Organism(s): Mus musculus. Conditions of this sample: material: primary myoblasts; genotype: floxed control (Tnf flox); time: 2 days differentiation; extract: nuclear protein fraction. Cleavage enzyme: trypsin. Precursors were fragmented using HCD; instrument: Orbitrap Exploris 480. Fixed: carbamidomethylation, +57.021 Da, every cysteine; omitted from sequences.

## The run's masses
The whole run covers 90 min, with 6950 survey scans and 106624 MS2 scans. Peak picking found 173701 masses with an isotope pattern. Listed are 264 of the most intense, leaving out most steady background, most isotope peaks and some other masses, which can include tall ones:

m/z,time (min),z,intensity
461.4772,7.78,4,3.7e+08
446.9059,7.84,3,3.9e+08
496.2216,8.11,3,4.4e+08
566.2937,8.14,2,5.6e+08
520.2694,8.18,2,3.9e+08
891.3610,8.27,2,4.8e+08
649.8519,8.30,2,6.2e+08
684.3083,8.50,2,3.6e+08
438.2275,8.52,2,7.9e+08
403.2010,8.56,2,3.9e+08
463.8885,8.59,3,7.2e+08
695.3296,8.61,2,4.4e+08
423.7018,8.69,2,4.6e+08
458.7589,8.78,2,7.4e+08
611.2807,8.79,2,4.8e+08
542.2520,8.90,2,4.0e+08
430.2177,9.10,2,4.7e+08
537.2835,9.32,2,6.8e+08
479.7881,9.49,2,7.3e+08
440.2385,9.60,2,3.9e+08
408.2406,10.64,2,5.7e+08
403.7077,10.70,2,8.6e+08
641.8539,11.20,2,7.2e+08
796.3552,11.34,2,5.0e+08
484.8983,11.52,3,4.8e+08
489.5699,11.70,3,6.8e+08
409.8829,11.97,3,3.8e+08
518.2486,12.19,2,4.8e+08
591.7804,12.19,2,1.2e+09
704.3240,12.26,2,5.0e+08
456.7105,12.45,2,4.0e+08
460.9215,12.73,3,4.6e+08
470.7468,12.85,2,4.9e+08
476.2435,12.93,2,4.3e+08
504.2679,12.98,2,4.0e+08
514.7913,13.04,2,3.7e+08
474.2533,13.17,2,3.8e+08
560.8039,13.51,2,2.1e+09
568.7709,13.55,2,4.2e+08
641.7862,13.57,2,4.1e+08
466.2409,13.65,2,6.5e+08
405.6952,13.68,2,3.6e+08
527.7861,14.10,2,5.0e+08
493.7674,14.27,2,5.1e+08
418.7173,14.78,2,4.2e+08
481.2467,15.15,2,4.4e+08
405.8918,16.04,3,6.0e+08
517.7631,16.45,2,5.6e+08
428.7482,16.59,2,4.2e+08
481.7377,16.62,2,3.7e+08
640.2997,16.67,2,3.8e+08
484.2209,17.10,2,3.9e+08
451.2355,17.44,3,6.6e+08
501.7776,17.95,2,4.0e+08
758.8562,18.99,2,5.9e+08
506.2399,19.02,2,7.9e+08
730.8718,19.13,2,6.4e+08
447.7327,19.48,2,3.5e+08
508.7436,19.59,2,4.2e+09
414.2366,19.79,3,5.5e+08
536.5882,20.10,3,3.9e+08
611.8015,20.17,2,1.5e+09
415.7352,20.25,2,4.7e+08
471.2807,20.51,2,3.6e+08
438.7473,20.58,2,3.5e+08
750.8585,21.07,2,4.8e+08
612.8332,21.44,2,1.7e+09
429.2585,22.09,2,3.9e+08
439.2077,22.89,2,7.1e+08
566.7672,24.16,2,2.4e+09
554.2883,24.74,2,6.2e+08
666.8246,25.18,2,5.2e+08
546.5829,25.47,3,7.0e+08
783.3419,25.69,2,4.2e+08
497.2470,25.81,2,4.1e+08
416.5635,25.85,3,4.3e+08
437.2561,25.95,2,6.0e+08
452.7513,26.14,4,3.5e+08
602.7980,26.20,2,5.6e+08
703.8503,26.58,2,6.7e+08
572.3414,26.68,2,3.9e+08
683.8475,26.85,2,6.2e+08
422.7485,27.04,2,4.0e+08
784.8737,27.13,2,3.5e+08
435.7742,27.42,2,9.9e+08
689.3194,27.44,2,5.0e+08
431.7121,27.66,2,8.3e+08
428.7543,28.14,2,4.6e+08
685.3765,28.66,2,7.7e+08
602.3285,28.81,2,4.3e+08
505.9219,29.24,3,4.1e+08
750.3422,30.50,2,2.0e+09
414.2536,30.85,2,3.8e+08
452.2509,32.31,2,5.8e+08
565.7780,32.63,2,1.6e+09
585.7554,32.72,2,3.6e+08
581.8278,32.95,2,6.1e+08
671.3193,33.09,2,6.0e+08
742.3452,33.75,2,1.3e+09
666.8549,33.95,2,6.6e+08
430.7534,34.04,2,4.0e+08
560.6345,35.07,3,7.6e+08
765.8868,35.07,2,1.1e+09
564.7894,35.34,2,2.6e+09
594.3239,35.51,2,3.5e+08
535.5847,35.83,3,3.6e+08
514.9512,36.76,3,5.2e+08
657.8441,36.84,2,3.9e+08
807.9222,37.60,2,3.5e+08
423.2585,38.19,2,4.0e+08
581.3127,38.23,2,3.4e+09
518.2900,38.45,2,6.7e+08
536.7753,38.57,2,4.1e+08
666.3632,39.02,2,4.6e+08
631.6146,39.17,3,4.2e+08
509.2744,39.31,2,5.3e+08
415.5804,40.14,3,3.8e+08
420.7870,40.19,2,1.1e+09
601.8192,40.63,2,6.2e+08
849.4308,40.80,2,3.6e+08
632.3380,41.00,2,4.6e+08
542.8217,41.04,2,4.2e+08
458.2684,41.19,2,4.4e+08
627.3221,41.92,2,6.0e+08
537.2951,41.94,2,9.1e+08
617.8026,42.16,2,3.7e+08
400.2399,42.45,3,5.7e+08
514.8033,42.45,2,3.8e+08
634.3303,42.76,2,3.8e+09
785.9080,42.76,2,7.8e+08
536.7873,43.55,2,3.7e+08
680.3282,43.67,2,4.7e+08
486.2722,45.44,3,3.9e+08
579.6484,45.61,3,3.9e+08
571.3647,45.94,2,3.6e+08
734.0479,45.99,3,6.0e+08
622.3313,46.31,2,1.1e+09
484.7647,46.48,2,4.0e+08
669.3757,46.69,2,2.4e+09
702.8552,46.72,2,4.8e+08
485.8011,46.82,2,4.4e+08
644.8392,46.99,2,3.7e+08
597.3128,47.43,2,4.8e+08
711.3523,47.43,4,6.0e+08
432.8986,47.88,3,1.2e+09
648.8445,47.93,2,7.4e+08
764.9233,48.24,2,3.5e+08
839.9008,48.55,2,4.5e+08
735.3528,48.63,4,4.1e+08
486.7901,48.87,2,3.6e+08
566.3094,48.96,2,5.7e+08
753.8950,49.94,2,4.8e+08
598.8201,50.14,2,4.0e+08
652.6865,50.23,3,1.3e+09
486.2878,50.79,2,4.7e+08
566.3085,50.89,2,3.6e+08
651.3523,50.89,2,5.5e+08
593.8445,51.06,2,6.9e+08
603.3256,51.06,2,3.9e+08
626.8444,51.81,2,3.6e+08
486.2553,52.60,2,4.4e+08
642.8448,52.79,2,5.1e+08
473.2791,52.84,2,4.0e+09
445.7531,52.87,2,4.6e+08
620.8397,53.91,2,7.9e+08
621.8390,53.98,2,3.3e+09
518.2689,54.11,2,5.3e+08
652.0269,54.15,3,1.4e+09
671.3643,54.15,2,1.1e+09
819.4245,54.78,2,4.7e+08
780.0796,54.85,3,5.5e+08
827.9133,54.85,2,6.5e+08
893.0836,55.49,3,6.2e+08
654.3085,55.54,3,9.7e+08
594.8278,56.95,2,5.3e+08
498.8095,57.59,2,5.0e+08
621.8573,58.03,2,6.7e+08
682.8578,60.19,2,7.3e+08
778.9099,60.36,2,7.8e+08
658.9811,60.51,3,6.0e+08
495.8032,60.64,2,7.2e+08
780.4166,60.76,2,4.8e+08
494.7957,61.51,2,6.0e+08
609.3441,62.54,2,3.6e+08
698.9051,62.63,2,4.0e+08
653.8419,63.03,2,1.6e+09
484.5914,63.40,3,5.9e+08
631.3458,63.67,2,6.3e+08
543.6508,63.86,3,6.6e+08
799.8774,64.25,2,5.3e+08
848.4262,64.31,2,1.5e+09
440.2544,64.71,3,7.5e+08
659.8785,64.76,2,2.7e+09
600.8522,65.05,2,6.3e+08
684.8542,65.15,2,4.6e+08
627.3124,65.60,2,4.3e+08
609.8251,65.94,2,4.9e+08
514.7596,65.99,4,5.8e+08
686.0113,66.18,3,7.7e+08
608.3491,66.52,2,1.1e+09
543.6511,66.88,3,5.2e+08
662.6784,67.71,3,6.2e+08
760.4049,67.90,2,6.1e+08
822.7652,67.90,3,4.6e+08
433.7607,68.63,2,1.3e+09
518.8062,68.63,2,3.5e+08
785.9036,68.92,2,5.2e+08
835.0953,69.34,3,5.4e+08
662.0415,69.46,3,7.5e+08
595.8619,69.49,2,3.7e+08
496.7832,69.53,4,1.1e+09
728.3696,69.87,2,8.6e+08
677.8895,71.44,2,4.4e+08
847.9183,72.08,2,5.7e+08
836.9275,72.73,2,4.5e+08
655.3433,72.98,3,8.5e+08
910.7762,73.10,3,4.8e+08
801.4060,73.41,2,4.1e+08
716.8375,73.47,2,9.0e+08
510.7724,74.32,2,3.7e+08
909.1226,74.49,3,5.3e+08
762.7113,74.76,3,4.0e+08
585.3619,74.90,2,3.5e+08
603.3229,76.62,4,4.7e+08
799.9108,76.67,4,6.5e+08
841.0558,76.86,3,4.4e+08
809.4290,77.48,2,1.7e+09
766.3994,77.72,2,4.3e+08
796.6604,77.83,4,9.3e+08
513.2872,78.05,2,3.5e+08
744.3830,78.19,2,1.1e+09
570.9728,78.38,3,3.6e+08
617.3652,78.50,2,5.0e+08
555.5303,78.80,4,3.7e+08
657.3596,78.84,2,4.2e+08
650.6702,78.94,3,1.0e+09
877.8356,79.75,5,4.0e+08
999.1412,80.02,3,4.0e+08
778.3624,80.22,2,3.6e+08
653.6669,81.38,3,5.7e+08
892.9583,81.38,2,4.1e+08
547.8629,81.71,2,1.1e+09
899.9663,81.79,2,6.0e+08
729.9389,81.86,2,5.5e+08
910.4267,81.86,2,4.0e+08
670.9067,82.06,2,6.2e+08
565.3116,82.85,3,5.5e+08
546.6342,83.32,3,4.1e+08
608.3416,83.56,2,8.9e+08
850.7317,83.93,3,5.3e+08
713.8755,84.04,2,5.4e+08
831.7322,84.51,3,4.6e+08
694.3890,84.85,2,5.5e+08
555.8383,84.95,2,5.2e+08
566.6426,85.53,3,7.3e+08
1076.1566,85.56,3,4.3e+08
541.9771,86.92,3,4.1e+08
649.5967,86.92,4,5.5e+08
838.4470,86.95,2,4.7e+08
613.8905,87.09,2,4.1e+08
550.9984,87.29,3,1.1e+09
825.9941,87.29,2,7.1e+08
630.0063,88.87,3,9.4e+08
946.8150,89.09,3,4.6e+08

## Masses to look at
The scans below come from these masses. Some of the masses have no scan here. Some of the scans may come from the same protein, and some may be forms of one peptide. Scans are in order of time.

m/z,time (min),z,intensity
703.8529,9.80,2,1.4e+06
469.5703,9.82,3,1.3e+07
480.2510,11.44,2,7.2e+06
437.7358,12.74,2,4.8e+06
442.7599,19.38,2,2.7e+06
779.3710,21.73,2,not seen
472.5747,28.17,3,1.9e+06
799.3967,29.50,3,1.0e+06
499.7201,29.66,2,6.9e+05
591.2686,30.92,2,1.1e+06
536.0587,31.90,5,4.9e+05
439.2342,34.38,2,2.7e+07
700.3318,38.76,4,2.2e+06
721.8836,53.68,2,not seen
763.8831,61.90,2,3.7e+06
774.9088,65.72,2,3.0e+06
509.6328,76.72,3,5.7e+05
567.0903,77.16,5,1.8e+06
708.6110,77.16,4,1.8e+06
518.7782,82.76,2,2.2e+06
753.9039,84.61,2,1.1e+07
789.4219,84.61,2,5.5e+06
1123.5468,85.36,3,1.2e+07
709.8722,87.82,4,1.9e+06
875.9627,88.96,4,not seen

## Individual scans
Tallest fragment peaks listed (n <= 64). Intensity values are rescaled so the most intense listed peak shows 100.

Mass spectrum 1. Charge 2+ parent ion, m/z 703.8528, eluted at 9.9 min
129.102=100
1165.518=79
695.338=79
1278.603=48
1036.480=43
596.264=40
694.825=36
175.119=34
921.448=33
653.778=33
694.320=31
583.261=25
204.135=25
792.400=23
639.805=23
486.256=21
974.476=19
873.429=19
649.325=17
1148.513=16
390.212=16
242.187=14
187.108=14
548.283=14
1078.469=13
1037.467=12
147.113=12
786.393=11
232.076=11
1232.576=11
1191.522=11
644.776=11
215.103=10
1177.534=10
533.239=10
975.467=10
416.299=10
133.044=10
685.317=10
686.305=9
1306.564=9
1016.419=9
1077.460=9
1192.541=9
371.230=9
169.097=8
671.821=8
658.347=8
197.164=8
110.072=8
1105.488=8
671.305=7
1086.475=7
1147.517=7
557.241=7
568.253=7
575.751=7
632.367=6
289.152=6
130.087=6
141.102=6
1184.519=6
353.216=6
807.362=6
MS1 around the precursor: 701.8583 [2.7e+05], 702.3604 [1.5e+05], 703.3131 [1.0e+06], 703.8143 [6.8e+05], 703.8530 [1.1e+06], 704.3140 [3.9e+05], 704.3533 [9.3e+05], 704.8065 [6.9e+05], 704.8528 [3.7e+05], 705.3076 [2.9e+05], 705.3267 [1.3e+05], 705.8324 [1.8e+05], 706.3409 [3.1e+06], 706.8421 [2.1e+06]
Candidate: KLEDECSELKR [0.99]
Peak identities: y1+ at 175.119 | y3+ at 416.299 | y6+ at 792.400 | y7+ at 921.448 | y8+ at 1036.480 | y9+ at 1165.518 | y9++ at 583.261 | y10+ at 1278.603 | y10++ at 639.805 | b2+ at 242.187 | b3+ at 371.230 | b4+ at 486.256 | b10+ at 1232.576 | y9-H2O+ at 1147.517 | b3-H2O+ at 353.216 | b9-H2O+ at 1086.475 | prec-NH3++ at 695.338 | imm. C(cam) at 133.044

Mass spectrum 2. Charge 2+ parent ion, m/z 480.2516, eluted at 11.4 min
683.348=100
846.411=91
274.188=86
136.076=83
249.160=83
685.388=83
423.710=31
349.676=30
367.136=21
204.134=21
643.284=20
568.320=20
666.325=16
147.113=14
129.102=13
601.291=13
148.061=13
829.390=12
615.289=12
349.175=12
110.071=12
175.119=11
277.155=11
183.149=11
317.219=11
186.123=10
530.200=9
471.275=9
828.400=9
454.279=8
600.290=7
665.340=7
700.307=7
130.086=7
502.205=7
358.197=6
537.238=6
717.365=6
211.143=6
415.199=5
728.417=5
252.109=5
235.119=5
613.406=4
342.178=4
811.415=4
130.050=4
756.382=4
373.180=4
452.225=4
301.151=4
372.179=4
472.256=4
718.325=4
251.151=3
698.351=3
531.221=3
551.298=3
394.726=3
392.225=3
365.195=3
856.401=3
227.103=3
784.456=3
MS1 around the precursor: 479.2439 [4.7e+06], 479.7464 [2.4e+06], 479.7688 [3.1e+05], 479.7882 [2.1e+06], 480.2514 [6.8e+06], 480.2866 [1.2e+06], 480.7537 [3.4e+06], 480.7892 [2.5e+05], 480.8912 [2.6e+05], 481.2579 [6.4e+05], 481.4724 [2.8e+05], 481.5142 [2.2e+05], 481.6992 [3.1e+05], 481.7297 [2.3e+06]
Candidate: LYDNHLGK [0.99]
Peak identities: y1+ at 147.113 | y2+ at 204.134 | y3+ at 317.219 | y4+ at 454.279 | y5+ at 568.320 | y6+ at 683.348 | y6++ at 342.178 | y7+ at 846.411 | y7++ at 423.710 | b2+ at 277.155 | b5+ at 643.284 | y1-H2O+ at 129.102 | y1-NH3+ at 130.086 | y2-H2O+ at 186.123 | y5-NH3+ at 551.298 | y6-H2O+ at 665.340 | y6-NH3+ at 666.325 | y7-H2O+ at 828.400 | y7-NH3+ at 829.390 | y7-NH3++ at 415.199 | a2+ at 249.160 | a5+ at 615.289 | HL internal at 251.151 | NH internal at 252.109 | NHL internal at 365.195 | DNH internal at 367.136 | YDNH internal at 530.200 | imm. H at 110.071 | imm. Y at 136.076

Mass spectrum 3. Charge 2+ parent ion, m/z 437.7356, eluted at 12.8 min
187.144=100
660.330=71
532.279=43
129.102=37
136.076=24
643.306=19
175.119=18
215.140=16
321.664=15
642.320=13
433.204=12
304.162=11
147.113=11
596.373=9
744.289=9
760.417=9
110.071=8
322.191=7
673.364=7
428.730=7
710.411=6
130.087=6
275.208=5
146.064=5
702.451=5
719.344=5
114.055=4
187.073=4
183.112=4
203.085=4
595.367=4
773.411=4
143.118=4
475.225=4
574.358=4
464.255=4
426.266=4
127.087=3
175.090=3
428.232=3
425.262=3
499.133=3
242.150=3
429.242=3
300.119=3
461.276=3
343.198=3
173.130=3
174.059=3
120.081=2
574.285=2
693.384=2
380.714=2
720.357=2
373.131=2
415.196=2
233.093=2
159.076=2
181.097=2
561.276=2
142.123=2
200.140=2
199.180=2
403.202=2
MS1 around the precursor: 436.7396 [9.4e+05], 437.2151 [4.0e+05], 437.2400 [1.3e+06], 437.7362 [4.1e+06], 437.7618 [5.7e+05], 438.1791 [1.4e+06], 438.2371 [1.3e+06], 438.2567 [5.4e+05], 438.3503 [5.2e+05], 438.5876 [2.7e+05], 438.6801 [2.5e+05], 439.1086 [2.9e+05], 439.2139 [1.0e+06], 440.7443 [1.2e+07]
Candidate: TLQVEER [0.99]
Peak identities: y1+ at 175.119 | y2+ at 304.162 | y3+ at 433.204 | y4+ at 532.279 | y5+ at 660.330 | y6+ at 773.411 | b2+ at 215.140 | b3+ at 343.198 | y3-H2O+ at 415.196 | y5-H2O+ at 642.320 | y5-NH3+ at 643.306 | y5-H2O++ at 321.664 | a2+ at 187.144 | prec-H2O++ at 428.730 | LQ internal at 242.150

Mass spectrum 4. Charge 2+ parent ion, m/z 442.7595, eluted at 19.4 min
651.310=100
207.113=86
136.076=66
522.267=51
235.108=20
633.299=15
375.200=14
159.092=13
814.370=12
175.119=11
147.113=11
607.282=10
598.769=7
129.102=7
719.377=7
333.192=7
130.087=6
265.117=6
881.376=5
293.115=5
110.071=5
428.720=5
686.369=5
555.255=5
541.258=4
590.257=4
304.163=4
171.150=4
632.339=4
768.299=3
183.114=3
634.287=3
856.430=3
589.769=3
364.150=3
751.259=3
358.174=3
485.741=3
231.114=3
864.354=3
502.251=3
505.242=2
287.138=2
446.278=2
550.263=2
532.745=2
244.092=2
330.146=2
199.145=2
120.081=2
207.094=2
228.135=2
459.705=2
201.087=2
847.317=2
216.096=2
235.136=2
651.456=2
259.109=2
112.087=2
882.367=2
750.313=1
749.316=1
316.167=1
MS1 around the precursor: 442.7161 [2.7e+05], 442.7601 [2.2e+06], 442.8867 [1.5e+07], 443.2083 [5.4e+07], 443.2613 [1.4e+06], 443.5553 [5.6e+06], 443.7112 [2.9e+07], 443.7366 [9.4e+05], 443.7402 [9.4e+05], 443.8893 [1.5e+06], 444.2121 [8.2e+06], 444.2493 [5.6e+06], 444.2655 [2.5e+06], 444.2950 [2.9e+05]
Candidate: unassigned
A peptide near this m/z would explain some peaks: LNENHSGELWK, charge 3, m/z 442.89; its peaks: y1+ at 147.113 | b2+ at 228.135 | y2+ at 333.192 | y3+ at 446.278 | y5+ at 632.339 | y6+ at 719.377 | y7+ at 856.430 | b8+ at 881.376

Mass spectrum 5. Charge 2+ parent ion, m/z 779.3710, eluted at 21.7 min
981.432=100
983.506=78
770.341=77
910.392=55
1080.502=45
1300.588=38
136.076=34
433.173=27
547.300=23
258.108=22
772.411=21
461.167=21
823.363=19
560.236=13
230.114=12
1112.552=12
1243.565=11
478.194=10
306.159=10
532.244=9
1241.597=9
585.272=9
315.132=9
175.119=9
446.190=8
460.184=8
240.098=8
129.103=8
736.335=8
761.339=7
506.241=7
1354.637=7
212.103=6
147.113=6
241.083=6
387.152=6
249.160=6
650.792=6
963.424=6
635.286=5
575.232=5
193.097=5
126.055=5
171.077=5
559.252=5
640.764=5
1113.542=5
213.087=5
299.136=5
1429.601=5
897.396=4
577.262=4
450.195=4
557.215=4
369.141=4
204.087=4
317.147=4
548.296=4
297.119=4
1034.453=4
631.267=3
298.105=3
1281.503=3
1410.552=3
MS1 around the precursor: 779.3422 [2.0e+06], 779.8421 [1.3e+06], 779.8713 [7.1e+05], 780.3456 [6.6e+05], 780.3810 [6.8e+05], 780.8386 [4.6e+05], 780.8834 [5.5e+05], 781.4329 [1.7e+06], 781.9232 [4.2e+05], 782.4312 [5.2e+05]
Candidate: STQEEPNPQPFQR [0.99]
Peak identities: y1+ at 175.119 | y4+ at 547.300 | y6+ at 772.411 | y8+ at 983.506 | y9+ at 1112.552 | y10+ at 1241.597 | b3+ at 317.147 | b4+ at 446.190 | b5+ at 575.232 | b2-H2O+ at 171.077 | b3-H2O+ at 299.136 | QEE-H2O internal at 369.141 | QEE internal at 387.152
Another precursor seems to contribute: QEGYVASSTEAEMR, charge 2, m/z 779.34; its peaks: b2+ at 258.108 | y2+ at 306.159 | b3+ at 315.132 | b4+ at 478.194 | y4+ at 506.241 | b5+ at 577.262 | y5+ at 635.286 | y6+ at 736.335 | y7+ at 823.363 | y8+ at 910.392 | y9+ at 981.432 | y10+ at 1080.502 | y11+ at 1243.565 | y12+ at 1300.588

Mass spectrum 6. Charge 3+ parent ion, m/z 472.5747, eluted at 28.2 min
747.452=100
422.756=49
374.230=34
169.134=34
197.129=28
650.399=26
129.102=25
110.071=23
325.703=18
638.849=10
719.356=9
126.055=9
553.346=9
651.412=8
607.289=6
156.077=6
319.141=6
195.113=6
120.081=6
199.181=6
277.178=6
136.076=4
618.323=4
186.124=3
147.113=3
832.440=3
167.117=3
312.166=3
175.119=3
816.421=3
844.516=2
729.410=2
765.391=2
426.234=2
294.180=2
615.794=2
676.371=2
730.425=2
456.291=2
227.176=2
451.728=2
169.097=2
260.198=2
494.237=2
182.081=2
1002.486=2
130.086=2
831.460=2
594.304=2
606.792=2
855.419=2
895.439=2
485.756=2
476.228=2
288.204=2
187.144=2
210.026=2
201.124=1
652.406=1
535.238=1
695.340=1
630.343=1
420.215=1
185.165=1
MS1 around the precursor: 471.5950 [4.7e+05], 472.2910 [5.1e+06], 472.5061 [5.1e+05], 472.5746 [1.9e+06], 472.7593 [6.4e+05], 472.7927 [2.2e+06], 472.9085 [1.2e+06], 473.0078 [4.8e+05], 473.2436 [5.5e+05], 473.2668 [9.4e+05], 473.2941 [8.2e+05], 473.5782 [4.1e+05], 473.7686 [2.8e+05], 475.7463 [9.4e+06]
Candidate: GKQEAHFSLVHY [0.85]
Peak identities: y1+ at 182.081 | y2+ at 319.141 | y5+ at 618.323 | y6+ at 765.391 | y7++ at 451.728 | y10++ at 615.794 | b2+ at 186.124 | y10-H2O++ at 606.792 | y10-NH3++ at 607.289 | b2-NH3+ at 169.097 | imm. H at 110.071 | imm. F at 120.081 | imm. Y at 136.076

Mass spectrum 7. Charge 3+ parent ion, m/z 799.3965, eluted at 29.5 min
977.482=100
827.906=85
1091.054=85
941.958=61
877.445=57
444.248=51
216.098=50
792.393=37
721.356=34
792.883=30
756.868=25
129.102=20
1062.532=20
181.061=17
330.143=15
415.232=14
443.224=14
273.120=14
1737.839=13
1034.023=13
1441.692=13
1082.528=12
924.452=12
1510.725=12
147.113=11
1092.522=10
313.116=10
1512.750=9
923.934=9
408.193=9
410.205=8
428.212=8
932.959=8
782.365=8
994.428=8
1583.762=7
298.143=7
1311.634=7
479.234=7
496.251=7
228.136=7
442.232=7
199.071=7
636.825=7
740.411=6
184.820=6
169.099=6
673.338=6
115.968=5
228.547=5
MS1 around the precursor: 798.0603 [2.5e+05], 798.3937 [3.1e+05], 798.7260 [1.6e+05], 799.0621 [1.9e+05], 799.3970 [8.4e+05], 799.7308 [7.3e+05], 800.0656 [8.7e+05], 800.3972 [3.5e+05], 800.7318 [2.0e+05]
Candidate: SQGGLAEVAAAPADREEATQPAEK [0.99]
Peak identities: y1+ at 147.113 | y4+ at 444.248 | y6+ at 673.338 | y13+ at 1441.692 | y13++ at 721.356 | y14+ at 1512.750 | y14++ at 756.868 | y15+ at 1583.762 | y15++ at 792.393 | y16++ at 827.906 | y17++ at 877.445 | y18++ at 941.958 | y19++ at 977.482 | y20++ at 1034.023 | y21++ at 1062.532 | y22++ at 1091.054 | b2+ at 216.098 | b3+ at 273.120 | b4+ at 330.143 | b5+ at 443.224 | y1-H2O+ at 129.102 | y8-H2O++ at 428.212 | y18-H2O++ at 932.959 | y22-NH3++ at 1082.528 | b2-NH3+ at 199.071 | b4-NH3+ at 313.116 | b6-H2O+ at 496.251 | a5+ at 415.232 | AP internal at 169.099 | GGL internal at 228.136 | PAE internal at 298.143

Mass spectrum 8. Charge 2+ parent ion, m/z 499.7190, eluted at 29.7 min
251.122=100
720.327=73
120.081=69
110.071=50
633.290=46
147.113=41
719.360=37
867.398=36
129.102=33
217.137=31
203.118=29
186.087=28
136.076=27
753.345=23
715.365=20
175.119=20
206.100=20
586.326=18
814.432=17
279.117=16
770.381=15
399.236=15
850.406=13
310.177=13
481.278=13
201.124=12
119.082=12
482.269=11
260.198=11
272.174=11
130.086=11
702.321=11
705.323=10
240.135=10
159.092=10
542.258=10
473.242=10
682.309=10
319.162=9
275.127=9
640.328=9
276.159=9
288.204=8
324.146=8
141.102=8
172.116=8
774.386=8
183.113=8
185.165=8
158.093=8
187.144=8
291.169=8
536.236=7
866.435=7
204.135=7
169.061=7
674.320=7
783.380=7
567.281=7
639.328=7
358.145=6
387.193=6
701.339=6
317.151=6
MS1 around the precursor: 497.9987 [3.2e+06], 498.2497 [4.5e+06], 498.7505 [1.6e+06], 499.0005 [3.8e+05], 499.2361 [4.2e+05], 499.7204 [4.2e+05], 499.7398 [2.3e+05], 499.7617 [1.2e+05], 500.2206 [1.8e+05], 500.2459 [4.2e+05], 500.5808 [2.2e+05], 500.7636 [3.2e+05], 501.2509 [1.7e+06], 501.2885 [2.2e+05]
Candidate: MFSPMEEK [0.99]
Peak identities: y1+ at 147.113 | y2+ at 276.159 | y4+ at 536.236 | y5+ at 633.290 | y5++ at 317.151 | y6+ at 720.327 | y7+ at 867.398 | b2+ at 279.117 | y1-H2O+ at 129.102 | y1-NH3+ at 130.086 | y3-H2O+ at 387.193 | y6-H2O+ at 702.321 | a2+ at 251.122 | PME internal at 358.145 | imm. F at 120.081

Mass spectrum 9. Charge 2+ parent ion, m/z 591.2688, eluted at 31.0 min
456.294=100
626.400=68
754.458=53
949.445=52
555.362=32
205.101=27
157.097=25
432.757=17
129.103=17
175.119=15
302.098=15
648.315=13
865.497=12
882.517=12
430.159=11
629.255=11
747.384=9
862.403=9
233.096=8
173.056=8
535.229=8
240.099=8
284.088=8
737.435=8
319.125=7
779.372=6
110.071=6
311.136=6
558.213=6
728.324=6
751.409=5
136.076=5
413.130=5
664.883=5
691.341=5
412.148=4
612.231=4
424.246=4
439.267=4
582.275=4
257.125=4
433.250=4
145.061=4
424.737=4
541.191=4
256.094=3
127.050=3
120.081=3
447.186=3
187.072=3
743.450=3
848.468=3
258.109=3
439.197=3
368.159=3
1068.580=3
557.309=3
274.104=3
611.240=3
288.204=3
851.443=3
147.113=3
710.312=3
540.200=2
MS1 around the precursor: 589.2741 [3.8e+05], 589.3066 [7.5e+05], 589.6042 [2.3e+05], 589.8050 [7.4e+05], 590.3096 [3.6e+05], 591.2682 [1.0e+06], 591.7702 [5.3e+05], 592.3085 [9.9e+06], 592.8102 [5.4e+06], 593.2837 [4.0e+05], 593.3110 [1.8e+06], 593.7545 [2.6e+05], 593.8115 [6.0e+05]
Candidate: TMSDVLCAER [0.99]
Peak identities: y1+ at 175.119 | y4+ at 535.229 | y5+ at 648.315 | y6+ at 747.384 | y7+ at 862.403 | y8+ at 949.445 | b2+ at 233.096 | a2+ at 205.101

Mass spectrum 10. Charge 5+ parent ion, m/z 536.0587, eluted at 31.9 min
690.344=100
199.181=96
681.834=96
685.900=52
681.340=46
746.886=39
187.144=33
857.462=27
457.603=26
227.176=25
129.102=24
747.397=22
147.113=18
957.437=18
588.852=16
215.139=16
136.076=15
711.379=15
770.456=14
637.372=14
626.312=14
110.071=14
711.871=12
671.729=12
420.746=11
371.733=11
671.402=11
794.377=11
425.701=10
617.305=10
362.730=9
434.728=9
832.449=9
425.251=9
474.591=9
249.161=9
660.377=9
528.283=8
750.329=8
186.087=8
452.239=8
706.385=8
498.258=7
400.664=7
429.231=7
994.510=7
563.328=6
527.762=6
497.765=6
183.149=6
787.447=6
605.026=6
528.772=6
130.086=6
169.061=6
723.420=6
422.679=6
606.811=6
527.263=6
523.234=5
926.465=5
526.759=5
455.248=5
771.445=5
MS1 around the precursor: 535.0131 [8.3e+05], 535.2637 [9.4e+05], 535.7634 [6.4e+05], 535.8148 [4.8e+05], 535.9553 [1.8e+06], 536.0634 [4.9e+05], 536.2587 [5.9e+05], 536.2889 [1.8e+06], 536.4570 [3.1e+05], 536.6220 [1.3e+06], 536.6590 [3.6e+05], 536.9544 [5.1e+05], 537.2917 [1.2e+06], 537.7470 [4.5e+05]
Candidate: unassigned

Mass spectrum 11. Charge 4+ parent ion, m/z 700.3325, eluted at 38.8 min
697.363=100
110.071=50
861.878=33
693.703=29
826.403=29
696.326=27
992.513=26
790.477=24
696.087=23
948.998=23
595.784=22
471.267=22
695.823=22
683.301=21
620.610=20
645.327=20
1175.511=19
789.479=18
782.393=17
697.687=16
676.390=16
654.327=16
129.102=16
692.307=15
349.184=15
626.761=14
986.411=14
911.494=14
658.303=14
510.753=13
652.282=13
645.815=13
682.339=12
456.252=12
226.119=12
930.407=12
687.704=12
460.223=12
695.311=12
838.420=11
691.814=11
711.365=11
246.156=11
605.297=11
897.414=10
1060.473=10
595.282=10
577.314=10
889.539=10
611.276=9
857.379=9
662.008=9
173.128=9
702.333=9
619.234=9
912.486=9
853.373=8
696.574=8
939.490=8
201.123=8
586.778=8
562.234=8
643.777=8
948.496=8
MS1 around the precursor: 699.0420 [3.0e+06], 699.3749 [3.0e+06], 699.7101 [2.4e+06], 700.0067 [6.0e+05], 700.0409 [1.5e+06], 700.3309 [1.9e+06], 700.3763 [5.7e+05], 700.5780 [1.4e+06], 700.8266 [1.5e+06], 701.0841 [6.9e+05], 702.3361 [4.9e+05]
Candidate: ETPREDEEHELELDHLEPEPQAR [0.90]
Peak identities: y2+ at 246.156 | y4+ at 471.267 | y6+ at 697.363 | y6++ at 349.184 | y7+ at 826.403 | y8+ at 939.490 | y14++ at 838.420 | b8+ at 986.411 | b9++ at 562.234 | b10++ at 626.761 | b11++ at 683.301 | b14++ at 861.878 | b15++ at 930.407 | b15+++ at 620.610 | b16+++ at 658.303 | b5-H2O+ at 595.282 | b14-NH3++ at 853.373 | prec-H2O++++ at 695.823 | PQ internal at 226.119 | imm. H at 110.071

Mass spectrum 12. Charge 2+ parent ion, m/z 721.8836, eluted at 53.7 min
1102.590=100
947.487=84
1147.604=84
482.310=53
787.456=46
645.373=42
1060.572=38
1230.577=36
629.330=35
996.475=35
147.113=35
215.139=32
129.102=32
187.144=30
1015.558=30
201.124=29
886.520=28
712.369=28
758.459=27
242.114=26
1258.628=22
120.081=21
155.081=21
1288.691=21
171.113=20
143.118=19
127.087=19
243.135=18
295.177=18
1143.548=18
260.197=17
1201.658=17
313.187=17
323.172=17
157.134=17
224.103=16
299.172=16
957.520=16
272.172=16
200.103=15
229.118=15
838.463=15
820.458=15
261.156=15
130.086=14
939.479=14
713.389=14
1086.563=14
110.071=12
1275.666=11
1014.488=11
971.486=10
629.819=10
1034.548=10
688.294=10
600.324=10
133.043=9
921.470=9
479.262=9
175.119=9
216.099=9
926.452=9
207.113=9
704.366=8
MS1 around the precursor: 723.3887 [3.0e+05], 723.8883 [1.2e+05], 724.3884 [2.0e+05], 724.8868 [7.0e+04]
Candidate: GPSVSEQLYPLPR [0.99]
Peak identities: y1+ at 175.119 | y2+ at 272.172 | y4+ at 482.310 | y5+ at 645.373 | y6+ at 758.459 | y7+ at 886.520 | y8+ at 1015.558 | y9+ at 1102.590 | y10+ at 1201.658 | y11+ at 1288.691 | b2+ at 155.081 | b3+ at 242.114 | b3-H2O+ at 224.103 | b4-H2O+ at 323.172 | a2+ at 127.087

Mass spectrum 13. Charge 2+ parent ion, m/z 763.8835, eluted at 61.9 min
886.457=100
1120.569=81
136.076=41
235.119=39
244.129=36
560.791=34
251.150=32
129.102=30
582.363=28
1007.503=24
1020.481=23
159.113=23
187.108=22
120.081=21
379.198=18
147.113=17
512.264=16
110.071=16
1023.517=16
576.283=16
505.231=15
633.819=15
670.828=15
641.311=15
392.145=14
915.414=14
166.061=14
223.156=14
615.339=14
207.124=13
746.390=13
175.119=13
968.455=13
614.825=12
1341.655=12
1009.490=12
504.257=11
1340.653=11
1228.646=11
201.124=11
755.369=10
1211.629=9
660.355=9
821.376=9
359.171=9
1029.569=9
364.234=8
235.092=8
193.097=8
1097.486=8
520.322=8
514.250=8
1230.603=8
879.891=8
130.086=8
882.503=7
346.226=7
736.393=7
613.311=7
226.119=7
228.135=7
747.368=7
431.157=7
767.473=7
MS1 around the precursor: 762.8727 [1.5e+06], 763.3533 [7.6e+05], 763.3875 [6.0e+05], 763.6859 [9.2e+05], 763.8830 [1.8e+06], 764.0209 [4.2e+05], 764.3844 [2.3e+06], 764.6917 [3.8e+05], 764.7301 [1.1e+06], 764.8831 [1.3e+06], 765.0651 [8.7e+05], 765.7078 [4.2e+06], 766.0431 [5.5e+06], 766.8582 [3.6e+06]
Candidate: SVGYPHPEWIWR [0.99]
Peak identities: y1+ at 175.119 | y4+ at 660.355 | y6+ at 886.457 | y7+ at 1023.517 | y7++ at 512.264 | y8+ at 1120.569 | y8++ at 560.791 | y10+ at 1340.653 | y10++ at 670.828 | b2+ at 187.108 | b3+ at 244.129 | b3-H2O+ at 226.119 | a2+ at 159.113 | prec-NH3++ at 755.369 | PH-CO internal at 207.124 | PH internal at 235.119 | imm. H at 110.071 | imm. Y at 136.076 | y10+ isotope at 1341.655

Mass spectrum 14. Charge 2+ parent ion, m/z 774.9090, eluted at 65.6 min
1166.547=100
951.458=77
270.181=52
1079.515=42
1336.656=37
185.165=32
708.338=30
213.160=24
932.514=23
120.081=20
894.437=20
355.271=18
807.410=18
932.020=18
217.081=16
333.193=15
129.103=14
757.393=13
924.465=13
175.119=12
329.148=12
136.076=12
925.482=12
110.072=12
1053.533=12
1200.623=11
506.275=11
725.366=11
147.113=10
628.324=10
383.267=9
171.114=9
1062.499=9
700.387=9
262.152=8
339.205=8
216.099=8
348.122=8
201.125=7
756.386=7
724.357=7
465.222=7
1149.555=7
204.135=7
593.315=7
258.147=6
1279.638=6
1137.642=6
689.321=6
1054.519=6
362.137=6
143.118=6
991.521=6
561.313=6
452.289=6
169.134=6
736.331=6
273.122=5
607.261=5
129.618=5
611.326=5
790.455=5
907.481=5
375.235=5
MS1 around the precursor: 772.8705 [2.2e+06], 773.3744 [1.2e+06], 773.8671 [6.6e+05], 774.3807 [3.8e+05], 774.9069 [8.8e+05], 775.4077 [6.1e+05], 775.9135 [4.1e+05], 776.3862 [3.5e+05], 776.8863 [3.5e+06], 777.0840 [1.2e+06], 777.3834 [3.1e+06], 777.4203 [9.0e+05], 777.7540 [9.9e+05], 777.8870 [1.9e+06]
Candidate: VLGLSQGSVSDMLSR [0.99]
Peak identities: y1+ at 175.119 | y2+ at 262.152 | y3+ at 375.235 | y4+ at 506.275 | y6+ at 708.338 | y7+ at 807.410 | y8+ at 894.437 | y9+ at 951.458 | y10+ at 1079.515 | y11+ at 1166.547 | y12+ at 1279.638 | y13+ at 1336.656 | y14++ at 725.366 | b2+ at 213.160 | b3+ at 270.181 | b4+ at 383.267 | y10-NH3+ at 1062.499 | b5-H2O+ at 452.289 | a2+ at 185.165 | a4+ at 355.271 | LG-CO internal at 143.118 | LG internal at 171.114 | LS internal at 201.125 | SQ internal at 216.099 | GLS internal at 258.147 | SQG internal at 273.122

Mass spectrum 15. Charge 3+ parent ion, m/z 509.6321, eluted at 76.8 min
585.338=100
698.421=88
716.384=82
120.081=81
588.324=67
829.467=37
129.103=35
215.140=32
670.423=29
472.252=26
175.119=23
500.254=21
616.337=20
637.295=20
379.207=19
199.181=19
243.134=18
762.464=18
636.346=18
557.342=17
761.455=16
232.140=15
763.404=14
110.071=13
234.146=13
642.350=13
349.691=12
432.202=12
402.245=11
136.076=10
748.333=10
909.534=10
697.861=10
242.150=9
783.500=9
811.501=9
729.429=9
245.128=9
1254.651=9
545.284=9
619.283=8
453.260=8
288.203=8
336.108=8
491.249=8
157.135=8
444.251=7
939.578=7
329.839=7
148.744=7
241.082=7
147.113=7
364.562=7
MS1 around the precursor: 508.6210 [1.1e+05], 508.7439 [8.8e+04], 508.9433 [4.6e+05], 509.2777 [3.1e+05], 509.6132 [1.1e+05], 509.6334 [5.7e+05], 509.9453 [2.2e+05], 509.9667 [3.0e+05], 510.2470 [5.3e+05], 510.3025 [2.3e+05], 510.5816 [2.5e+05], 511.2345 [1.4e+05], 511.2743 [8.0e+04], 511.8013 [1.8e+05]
Candidate: RDSLLIIQWNIR [0.99]
Peak identities: y1+ at 175.119 | y2+ at 288.203 | y3+ at 402.245 | y4+ at 588.324 | y5+ at 716.384 | y6+ at 829.467 | b4+ at 472.252 | b5+ at 585.338 | b6+ at 698.421 | b7+ at 811.501 | a5+ at 557.342 | a6+ at 670.423 | IQ internal at 242.150

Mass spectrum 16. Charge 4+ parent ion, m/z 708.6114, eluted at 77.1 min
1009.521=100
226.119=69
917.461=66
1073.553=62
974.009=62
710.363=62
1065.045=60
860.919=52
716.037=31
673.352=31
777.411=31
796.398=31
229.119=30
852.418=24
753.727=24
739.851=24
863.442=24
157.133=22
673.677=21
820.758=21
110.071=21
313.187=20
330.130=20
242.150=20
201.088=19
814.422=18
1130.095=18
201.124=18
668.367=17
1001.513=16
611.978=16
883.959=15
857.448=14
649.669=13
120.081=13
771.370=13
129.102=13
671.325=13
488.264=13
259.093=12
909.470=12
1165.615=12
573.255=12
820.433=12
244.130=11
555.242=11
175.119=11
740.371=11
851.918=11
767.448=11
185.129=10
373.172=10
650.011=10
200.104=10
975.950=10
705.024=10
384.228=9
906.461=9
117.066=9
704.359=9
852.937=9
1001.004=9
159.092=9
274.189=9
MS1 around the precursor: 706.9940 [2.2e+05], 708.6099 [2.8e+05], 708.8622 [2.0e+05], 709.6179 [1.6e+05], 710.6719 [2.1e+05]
Candidate: GSVEEAIQALIELHNHDLGENHHLR [0.99]
Peak identities: y1+ at 175.119 | y8++ at 488.264 | y11++ at 671.325 | y12++ at 739.851 | y13++ at 796.398 | y14++ at 860.919 | y15++ at 917.461 | y15+++ at 611.978 | y16++ at 974.009 | y16+++ at 649.669 | y17++ at 1009.521 | y17+++ at 673.352 | y18++ at 1073.553 | y18+++ at 716.037 | y19++ at 1130.095 | y19+++ at 753.727 | y20++ at 1165.615 | y20+++ at 777.411 | y21+++ at 820.433 | y22+++ at 863.442 | b3+ at 244.130 | b4+ at 373.172 | b6+ at 573.255 | y14-H2O++ at 851.918 | y17-NH3++ at 1001.004 | y18-NH3++ at 1065.045 | b3-H2O+ at 226.119 | b6-H2O+ at 555.242 | a2+ at 117.066 | prec-NH3++++ at 704.359 | AI-CO internal at 157.133 | AI internal at 185.129 | QA internal at 200.104 | EA internal at 201.088 | VE-CO internal at 201.124 | VE internal at 229.119 | IQ internal at 242.150 | EE internal at 259.093 | AIQ internal at 313.187 | EEA internal at 330.130 | AIQA internal at 384.228 | imm. H at 110.071 | y17-NH3++ isotope at 1001.513

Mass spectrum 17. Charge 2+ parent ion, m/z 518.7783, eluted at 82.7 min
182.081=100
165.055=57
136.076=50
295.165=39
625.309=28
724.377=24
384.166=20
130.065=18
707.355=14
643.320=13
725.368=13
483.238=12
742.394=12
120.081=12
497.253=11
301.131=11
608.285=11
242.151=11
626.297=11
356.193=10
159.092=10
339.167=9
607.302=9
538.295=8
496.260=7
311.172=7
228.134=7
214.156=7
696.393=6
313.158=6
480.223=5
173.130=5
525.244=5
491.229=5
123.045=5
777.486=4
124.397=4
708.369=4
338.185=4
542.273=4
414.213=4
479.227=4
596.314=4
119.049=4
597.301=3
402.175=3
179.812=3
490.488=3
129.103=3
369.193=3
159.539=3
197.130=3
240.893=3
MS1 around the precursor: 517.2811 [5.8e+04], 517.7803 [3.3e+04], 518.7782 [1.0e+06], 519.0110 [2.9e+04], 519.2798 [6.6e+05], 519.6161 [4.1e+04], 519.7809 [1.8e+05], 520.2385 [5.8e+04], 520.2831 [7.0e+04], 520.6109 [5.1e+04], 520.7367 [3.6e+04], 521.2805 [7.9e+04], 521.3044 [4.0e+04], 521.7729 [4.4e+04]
Candidate: QINWTVLY [0.99]
Peak identities: y1+ at 182.081 | y2+ at 295.165 | b2+ at 242.151 | b3+ at 356.193 | b4+ at 542.273 | b5+ at 643.320 | b6+ at 742.394 | b3-H2O+ at 338.185 | b3-NH3+ at 339.167 | b4-NH3+ at 525.244 | b5-H2O+ at 625.309 | b5-NH3+ at 626.297 | b6-H2O+ at 724.377 | b6-NH3+ at 725.368 | a2+ at 214.156 | IN internal at 228.134 | NW internal at 301.131 | NWT-H2O internal at 384.166 | NWT internal at 402.175 | INW internal at 414.213 | imm. Y at 136.076 | imm. W at 159.092

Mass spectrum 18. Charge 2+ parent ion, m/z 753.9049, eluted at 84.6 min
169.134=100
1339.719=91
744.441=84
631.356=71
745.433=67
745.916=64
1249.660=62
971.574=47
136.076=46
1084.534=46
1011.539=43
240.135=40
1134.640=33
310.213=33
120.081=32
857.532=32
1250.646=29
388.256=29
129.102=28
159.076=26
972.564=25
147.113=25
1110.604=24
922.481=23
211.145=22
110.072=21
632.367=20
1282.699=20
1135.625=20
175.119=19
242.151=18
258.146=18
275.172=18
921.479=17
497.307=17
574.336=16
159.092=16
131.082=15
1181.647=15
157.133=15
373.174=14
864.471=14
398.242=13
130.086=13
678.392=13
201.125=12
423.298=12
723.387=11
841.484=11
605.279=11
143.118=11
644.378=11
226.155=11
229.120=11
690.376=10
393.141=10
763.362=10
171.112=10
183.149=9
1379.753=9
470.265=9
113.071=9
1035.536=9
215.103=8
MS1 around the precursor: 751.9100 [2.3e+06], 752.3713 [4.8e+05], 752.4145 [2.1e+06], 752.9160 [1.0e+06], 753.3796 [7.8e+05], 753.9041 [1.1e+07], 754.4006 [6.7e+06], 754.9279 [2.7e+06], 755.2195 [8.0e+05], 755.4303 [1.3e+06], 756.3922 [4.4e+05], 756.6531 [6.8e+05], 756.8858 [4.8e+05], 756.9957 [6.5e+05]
Candidate: GTVDYNILGWLQK [0.99]
Peak identities: y1+ at 147.113 | y2+ at 275.172 | y3+ at 388.256 | y4+ at 574.336 | y5+ at 631.356 | y6+ at 744.441 | y7+ at 857.532 | y8+ at 971.574 | y9+ at 1134.640 | y10+ at 1249.660 | b2+ at 159.076 | b3+ at 258.146 | b4+ at 373.174 | b7+ at 763.362 | y1-H2O+ at 129.102 | y1-NH3+ at 130.086 | b3-H2O+ at 240.135 | a2+ at 131.082 | DYN internal at 393.141 | NILG internal at 398.242 | imm. Y at 136.076 | imm. W at 159.092

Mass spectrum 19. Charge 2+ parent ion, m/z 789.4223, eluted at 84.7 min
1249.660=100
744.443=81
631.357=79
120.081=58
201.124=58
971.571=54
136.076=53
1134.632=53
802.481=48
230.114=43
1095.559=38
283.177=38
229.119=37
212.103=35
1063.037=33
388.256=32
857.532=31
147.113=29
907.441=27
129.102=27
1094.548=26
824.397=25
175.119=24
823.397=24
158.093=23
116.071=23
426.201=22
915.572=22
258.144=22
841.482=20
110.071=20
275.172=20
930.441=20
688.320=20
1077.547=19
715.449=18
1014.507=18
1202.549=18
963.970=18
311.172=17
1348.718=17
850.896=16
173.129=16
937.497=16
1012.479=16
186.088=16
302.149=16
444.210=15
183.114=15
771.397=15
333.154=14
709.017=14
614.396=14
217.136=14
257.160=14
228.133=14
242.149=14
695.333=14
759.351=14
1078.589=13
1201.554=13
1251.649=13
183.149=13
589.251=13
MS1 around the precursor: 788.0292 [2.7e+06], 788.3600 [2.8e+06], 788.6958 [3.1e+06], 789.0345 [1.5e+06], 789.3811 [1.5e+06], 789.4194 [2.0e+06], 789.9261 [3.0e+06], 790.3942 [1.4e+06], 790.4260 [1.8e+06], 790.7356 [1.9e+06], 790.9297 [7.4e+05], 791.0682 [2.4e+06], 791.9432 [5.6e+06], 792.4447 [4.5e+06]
Relative to scan 18, the neutral mass is about 71.03 Da heavier. The two peak together, so the shorter may have broken off the longer in the ion source. Shared peaks include that scan's y2+, y3+, y5+, y6+, y7+, y8+, y9+ and y10+. Shifted by that mass: scan 18's b2+ to 230.114 (b3+ here), b4+ to 444.210 (b5+ here).
Candidate: AGTVDYNILGWLQK [0.99]
Peak identities: y1+ at 147.113 | y2+ at 275.172 | y3+ at 388.256 | y5+ at 631.357 | y6+ at 744.443 | y7+ at 857.532 | y8+ at 971.571 | y9+ at 1134.632 | y10+ at 1249.660 | y11+ at 1348.718 | b3+ at 230.114 | b5+ at 444.210 | y1-H2O+ at 129.102 | y2-H2O+ at 257.160 | y2-NH3+ at 258.144 | b3-H2O+ at 212.103 | b4-H2O+ at 311.172 | b5-H2O+ at 426.201 | TV-CO internal at 173.129 | TV-H2O internal at 183.114 | TV internal at 201.124 | NI internal at 228.133 | LQ internal at 242.149 | imm. Y at 136.076

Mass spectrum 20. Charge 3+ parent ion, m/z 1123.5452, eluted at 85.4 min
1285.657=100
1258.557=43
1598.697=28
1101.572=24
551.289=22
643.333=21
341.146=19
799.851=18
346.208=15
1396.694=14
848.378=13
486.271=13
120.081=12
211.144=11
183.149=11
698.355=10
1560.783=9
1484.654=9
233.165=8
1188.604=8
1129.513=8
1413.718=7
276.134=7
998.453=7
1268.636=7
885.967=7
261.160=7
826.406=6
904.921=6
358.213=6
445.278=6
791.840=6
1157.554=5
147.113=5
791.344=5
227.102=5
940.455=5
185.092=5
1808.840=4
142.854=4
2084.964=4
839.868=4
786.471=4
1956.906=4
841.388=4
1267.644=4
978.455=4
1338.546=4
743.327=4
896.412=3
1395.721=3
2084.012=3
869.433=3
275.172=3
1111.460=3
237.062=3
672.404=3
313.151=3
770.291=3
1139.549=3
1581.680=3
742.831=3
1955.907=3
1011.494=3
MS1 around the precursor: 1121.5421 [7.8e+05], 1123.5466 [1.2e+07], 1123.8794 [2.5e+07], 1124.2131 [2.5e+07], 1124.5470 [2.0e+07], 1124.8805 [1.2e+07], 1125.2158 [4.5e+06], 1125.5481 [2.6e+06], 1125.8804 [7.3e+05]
Candidate: FILDGWHEMEPENPLFQPSPSMNNLVAQK [0.99]
Peak identities: y1+ at 147.113 | y2+ at 275.172 | y3+ at 346.208 | y4+ at 445.278 | y6+ at 672.404 | y10+ at 1101.572 | y10++ at 551.289 | y11+ at 1188.604 | y12+ at 1285.657 | y12++ at 643.333 | y13+ at 1413.718 | y14+ at 1560.783 | y16++ at 885.967 | b2+ at 261.160 | b7+ at 869.433 | b9+ at 1129.513 | b10+ at 1258.557 | b12+ at 1484.654 | b12++ at 742.831 | b13+ at 1598.697 | b13++ at 799.851 | b14++ at 848.378 | b15+ at 1808.840 | b15++ at 904.921 | b16+ at 1955.907 | b16++ at 978.455 | y12-H2O+ at 1267.644 | y12-NH3+ at 1268.636 | y13-NH3+ at 1396.694 | y13-H2O++ at 698.355 | b13-NH3+ at 1581.680 | b13-NH3++ at 791.344 | b14-NH3++ at 839.868 | b15-NH3++ at 896.412 | a2+ at 233.165 | PL-CO internal at 183.149 | PS internal at 185.092 | PL internal at 211.144 | EP internal at 227.102 | FQ internal at 276.134 | QPS internal at 313.151 | PEN internal at 341.146 | PLF internal at 358.213 | PLFQ internal at 486.271 | imm. F at 120.081 | b12++ isotope at 743.327 | b13-NH3++ isotope at 791.840 | b16+ isotope at 1956.906

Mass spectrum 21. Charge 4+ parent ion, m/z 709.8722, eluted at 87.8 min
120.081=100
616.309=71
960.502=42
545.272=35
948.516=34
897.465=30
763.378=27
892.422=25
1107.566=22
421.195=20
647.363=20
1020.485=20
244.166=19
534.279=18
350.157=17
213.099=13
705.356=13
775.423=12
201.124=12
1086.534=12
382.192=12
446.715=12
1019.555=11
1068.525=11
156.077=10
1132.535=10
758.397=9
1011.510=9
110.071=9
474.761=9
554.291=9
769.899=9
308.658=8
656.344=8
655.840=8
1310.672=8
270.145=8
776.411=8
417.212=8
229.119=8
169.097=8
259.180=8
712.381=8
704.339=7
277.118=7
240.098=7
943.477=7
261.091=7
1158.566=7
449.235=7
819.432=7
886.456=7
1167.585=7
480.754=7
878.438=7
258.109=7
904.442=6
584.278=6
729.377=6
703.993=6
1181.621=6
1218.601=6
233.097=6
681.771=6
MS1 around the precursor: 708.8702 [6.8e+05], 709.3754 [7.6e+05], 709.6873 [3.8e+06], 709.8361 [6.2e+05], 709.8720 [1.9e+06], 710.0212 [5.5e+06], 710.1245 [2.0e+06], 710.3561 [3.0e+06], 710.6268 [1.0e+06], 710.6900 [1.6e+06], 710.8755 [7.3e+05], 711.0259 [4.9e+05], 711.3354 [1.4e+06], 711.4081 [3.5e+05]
Candidate: AAGTTVVEVEEIVDIGSFAPEDIHIPK [0.90]
Peak identities: y2+ at 244.166 | y8+ at 948.516 | y8++ at 474.761 | y9+ at 1019.555 | y12+ at 1310.672 | y12++ at 655.840 | y13++ at 712.381 | y14++ at 769.899 | y15++ at 819.432 | b8+ at 729.377 | b11+ at 1086.534 | b11-H2O+ at 1068.525 | PEDIHI internal at 705.356 | imm. H at 110.071 | imm. F at 120.081 | y12++ isotope at 656.344

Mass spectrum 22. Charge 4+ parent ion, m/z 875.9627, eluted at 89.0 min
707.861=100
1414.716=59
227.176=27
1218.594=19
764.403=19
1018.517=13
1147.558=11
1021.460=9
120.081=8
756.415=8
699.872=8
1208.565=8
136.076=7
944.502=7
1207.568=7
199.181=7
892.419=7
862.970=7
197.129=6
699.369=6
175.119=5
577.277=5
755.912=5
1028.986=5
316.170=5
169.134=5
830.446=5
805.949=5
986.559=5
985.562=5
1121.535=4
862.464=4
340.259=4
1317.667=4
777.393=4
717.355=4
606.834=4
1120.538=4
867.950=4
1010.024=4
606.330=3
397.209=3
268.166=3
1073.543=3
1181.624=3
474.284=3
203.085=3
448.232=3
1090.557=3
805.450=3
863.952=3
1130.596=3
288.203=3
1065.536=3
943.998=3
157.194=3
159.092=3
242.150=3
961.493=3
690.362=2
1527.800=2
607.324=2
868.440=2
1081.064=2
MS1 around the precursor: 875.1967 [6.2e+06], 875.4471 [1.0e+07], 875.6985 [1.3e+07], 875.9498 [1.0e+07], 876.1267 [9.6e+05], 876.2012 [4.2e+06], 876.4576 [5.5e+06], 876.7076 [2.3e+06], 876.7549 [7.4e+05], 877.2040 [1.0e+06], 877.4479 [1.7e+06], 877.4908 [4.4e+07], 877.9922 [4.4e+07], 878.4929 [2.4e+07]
Compared with scan 16, the neutral mass is about 669.41 Da heavier. Recurring here: that scan's y1+, y18++ and y20+++.
Candidate: MALIQLGSVEEAIQALIELHNHDLGENHHLR [0.60]
Peak identities: y1+ at 175.119 | y2+ at 288.203 | y9+ at 1090.557 | y18++ at 1073.543 | y20+++ at 777.393 | b2+ at 203.085 | b3+ at 316.170 | y27-H2O++ at 1527.800
Another precursor seems to contribute: AVVHTHLLNPEWLVNYFGSLSVEDSLECLR, charge 4, m/z 875.20; its peaks: y3+ at 448.232 | y4+ at 577.277 | y5+ at 690.362 | y7+ at 892.419 | b9+ at 985.562 | y8+ at 1021.460 | y10+ at 1207.568

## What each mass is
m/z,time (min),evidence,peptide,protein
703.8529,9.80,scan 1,KLEDECSELKR,Myh7
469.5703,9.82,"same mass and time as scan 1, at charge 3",KLEDECSELKR,Myh7
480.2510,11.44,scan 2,LYDNHLGK,Myh7 (or a close relative)
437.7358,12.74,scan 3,TLQVEER,Ccdc80
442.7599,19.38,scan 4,not assigned,-
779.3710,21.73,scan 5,STQEEPNPQPFQR,Ccdc80
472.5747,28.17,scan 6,GKQEAHFSLVHY,Myh7 (or a close relative)
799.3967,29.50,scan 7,SQGGLAEVAAAPADREEATQPAEK,Cux1
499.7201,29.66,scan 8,MFSPMEEK,Aff4
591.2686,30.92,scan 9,TMSDVLCAER,Piezo1
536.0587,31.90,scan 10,not assigned,-
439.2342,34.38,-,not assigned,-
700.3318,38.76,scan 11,ETPREDEEHELELDHLEPEPQAR,Piezo1
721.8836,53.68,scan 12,GPSVSEQLYPLPR,Ccdc80
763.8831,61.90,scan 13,SVGYPHPEWIWR,Nptn
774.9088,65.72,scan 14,VLGLSQGSVSDMLSR,Cux1 (or a close relative)
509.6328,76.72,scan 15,RDSLLIIQWNIR,Myh7
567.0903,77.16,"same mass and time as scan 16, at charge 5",GSVEEAIQALIELHNHDLGENHHLR,Ptbp3
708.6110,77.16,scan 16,GSVEEAIQALIELHNHDLGENHHLR,Ptbp3
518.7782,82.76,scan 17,QINWTVLY,Rpl24
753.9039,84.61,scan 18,GTVDYNILGWLQK,Myh7
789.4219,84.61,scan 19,AGTVDYNILGWLQK,Myh7
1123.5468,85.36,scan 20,FILDGWHEMEPENPLFQPSPSMNNLVAQK,Hadh
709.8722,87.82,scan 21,AAGTTVVEVEEIVDIGSFAPEDIHIPK,Oxct1
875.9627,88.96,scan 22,MALIQLGSVEEAIQALIELHNHDLGENHHLR (uncertain),"Ptbp3, if the peptide is right"

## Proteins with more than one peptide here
- Scans 1, 2, 6, 15, 18 and 19: 6 peptides of Myosin-7 (Myh7, Q91Z83). These scans cover residues 552-559, 571-596, 808-819 and 942-952 of its 1935 residues. 2 of the peptides could also come from a close relative.
- Scans 3, 5 and 12: 3 peptides of Coiled-coil domain-containing protein 80 (Ccdc80, Q8R2G6). These scans cover residues 64-76, 241-247 and 408-420 of its 949 residues.
- Scans 7 and 14: 2 peptides of Homeobox protein cut-like 1 (Cux1, P53564). These scans cover residues 965-979 and 1353-1376 of its 1515 residues. 1 of the peptides could also come from a close relative.
- Scans 9 and 11: 2 peptides of Piezo-type mechanosensitive ion channel component 1 (Piezo1, E2JF22). These scans cover residues 350-372 and 1529-1538 of its 2547 residues.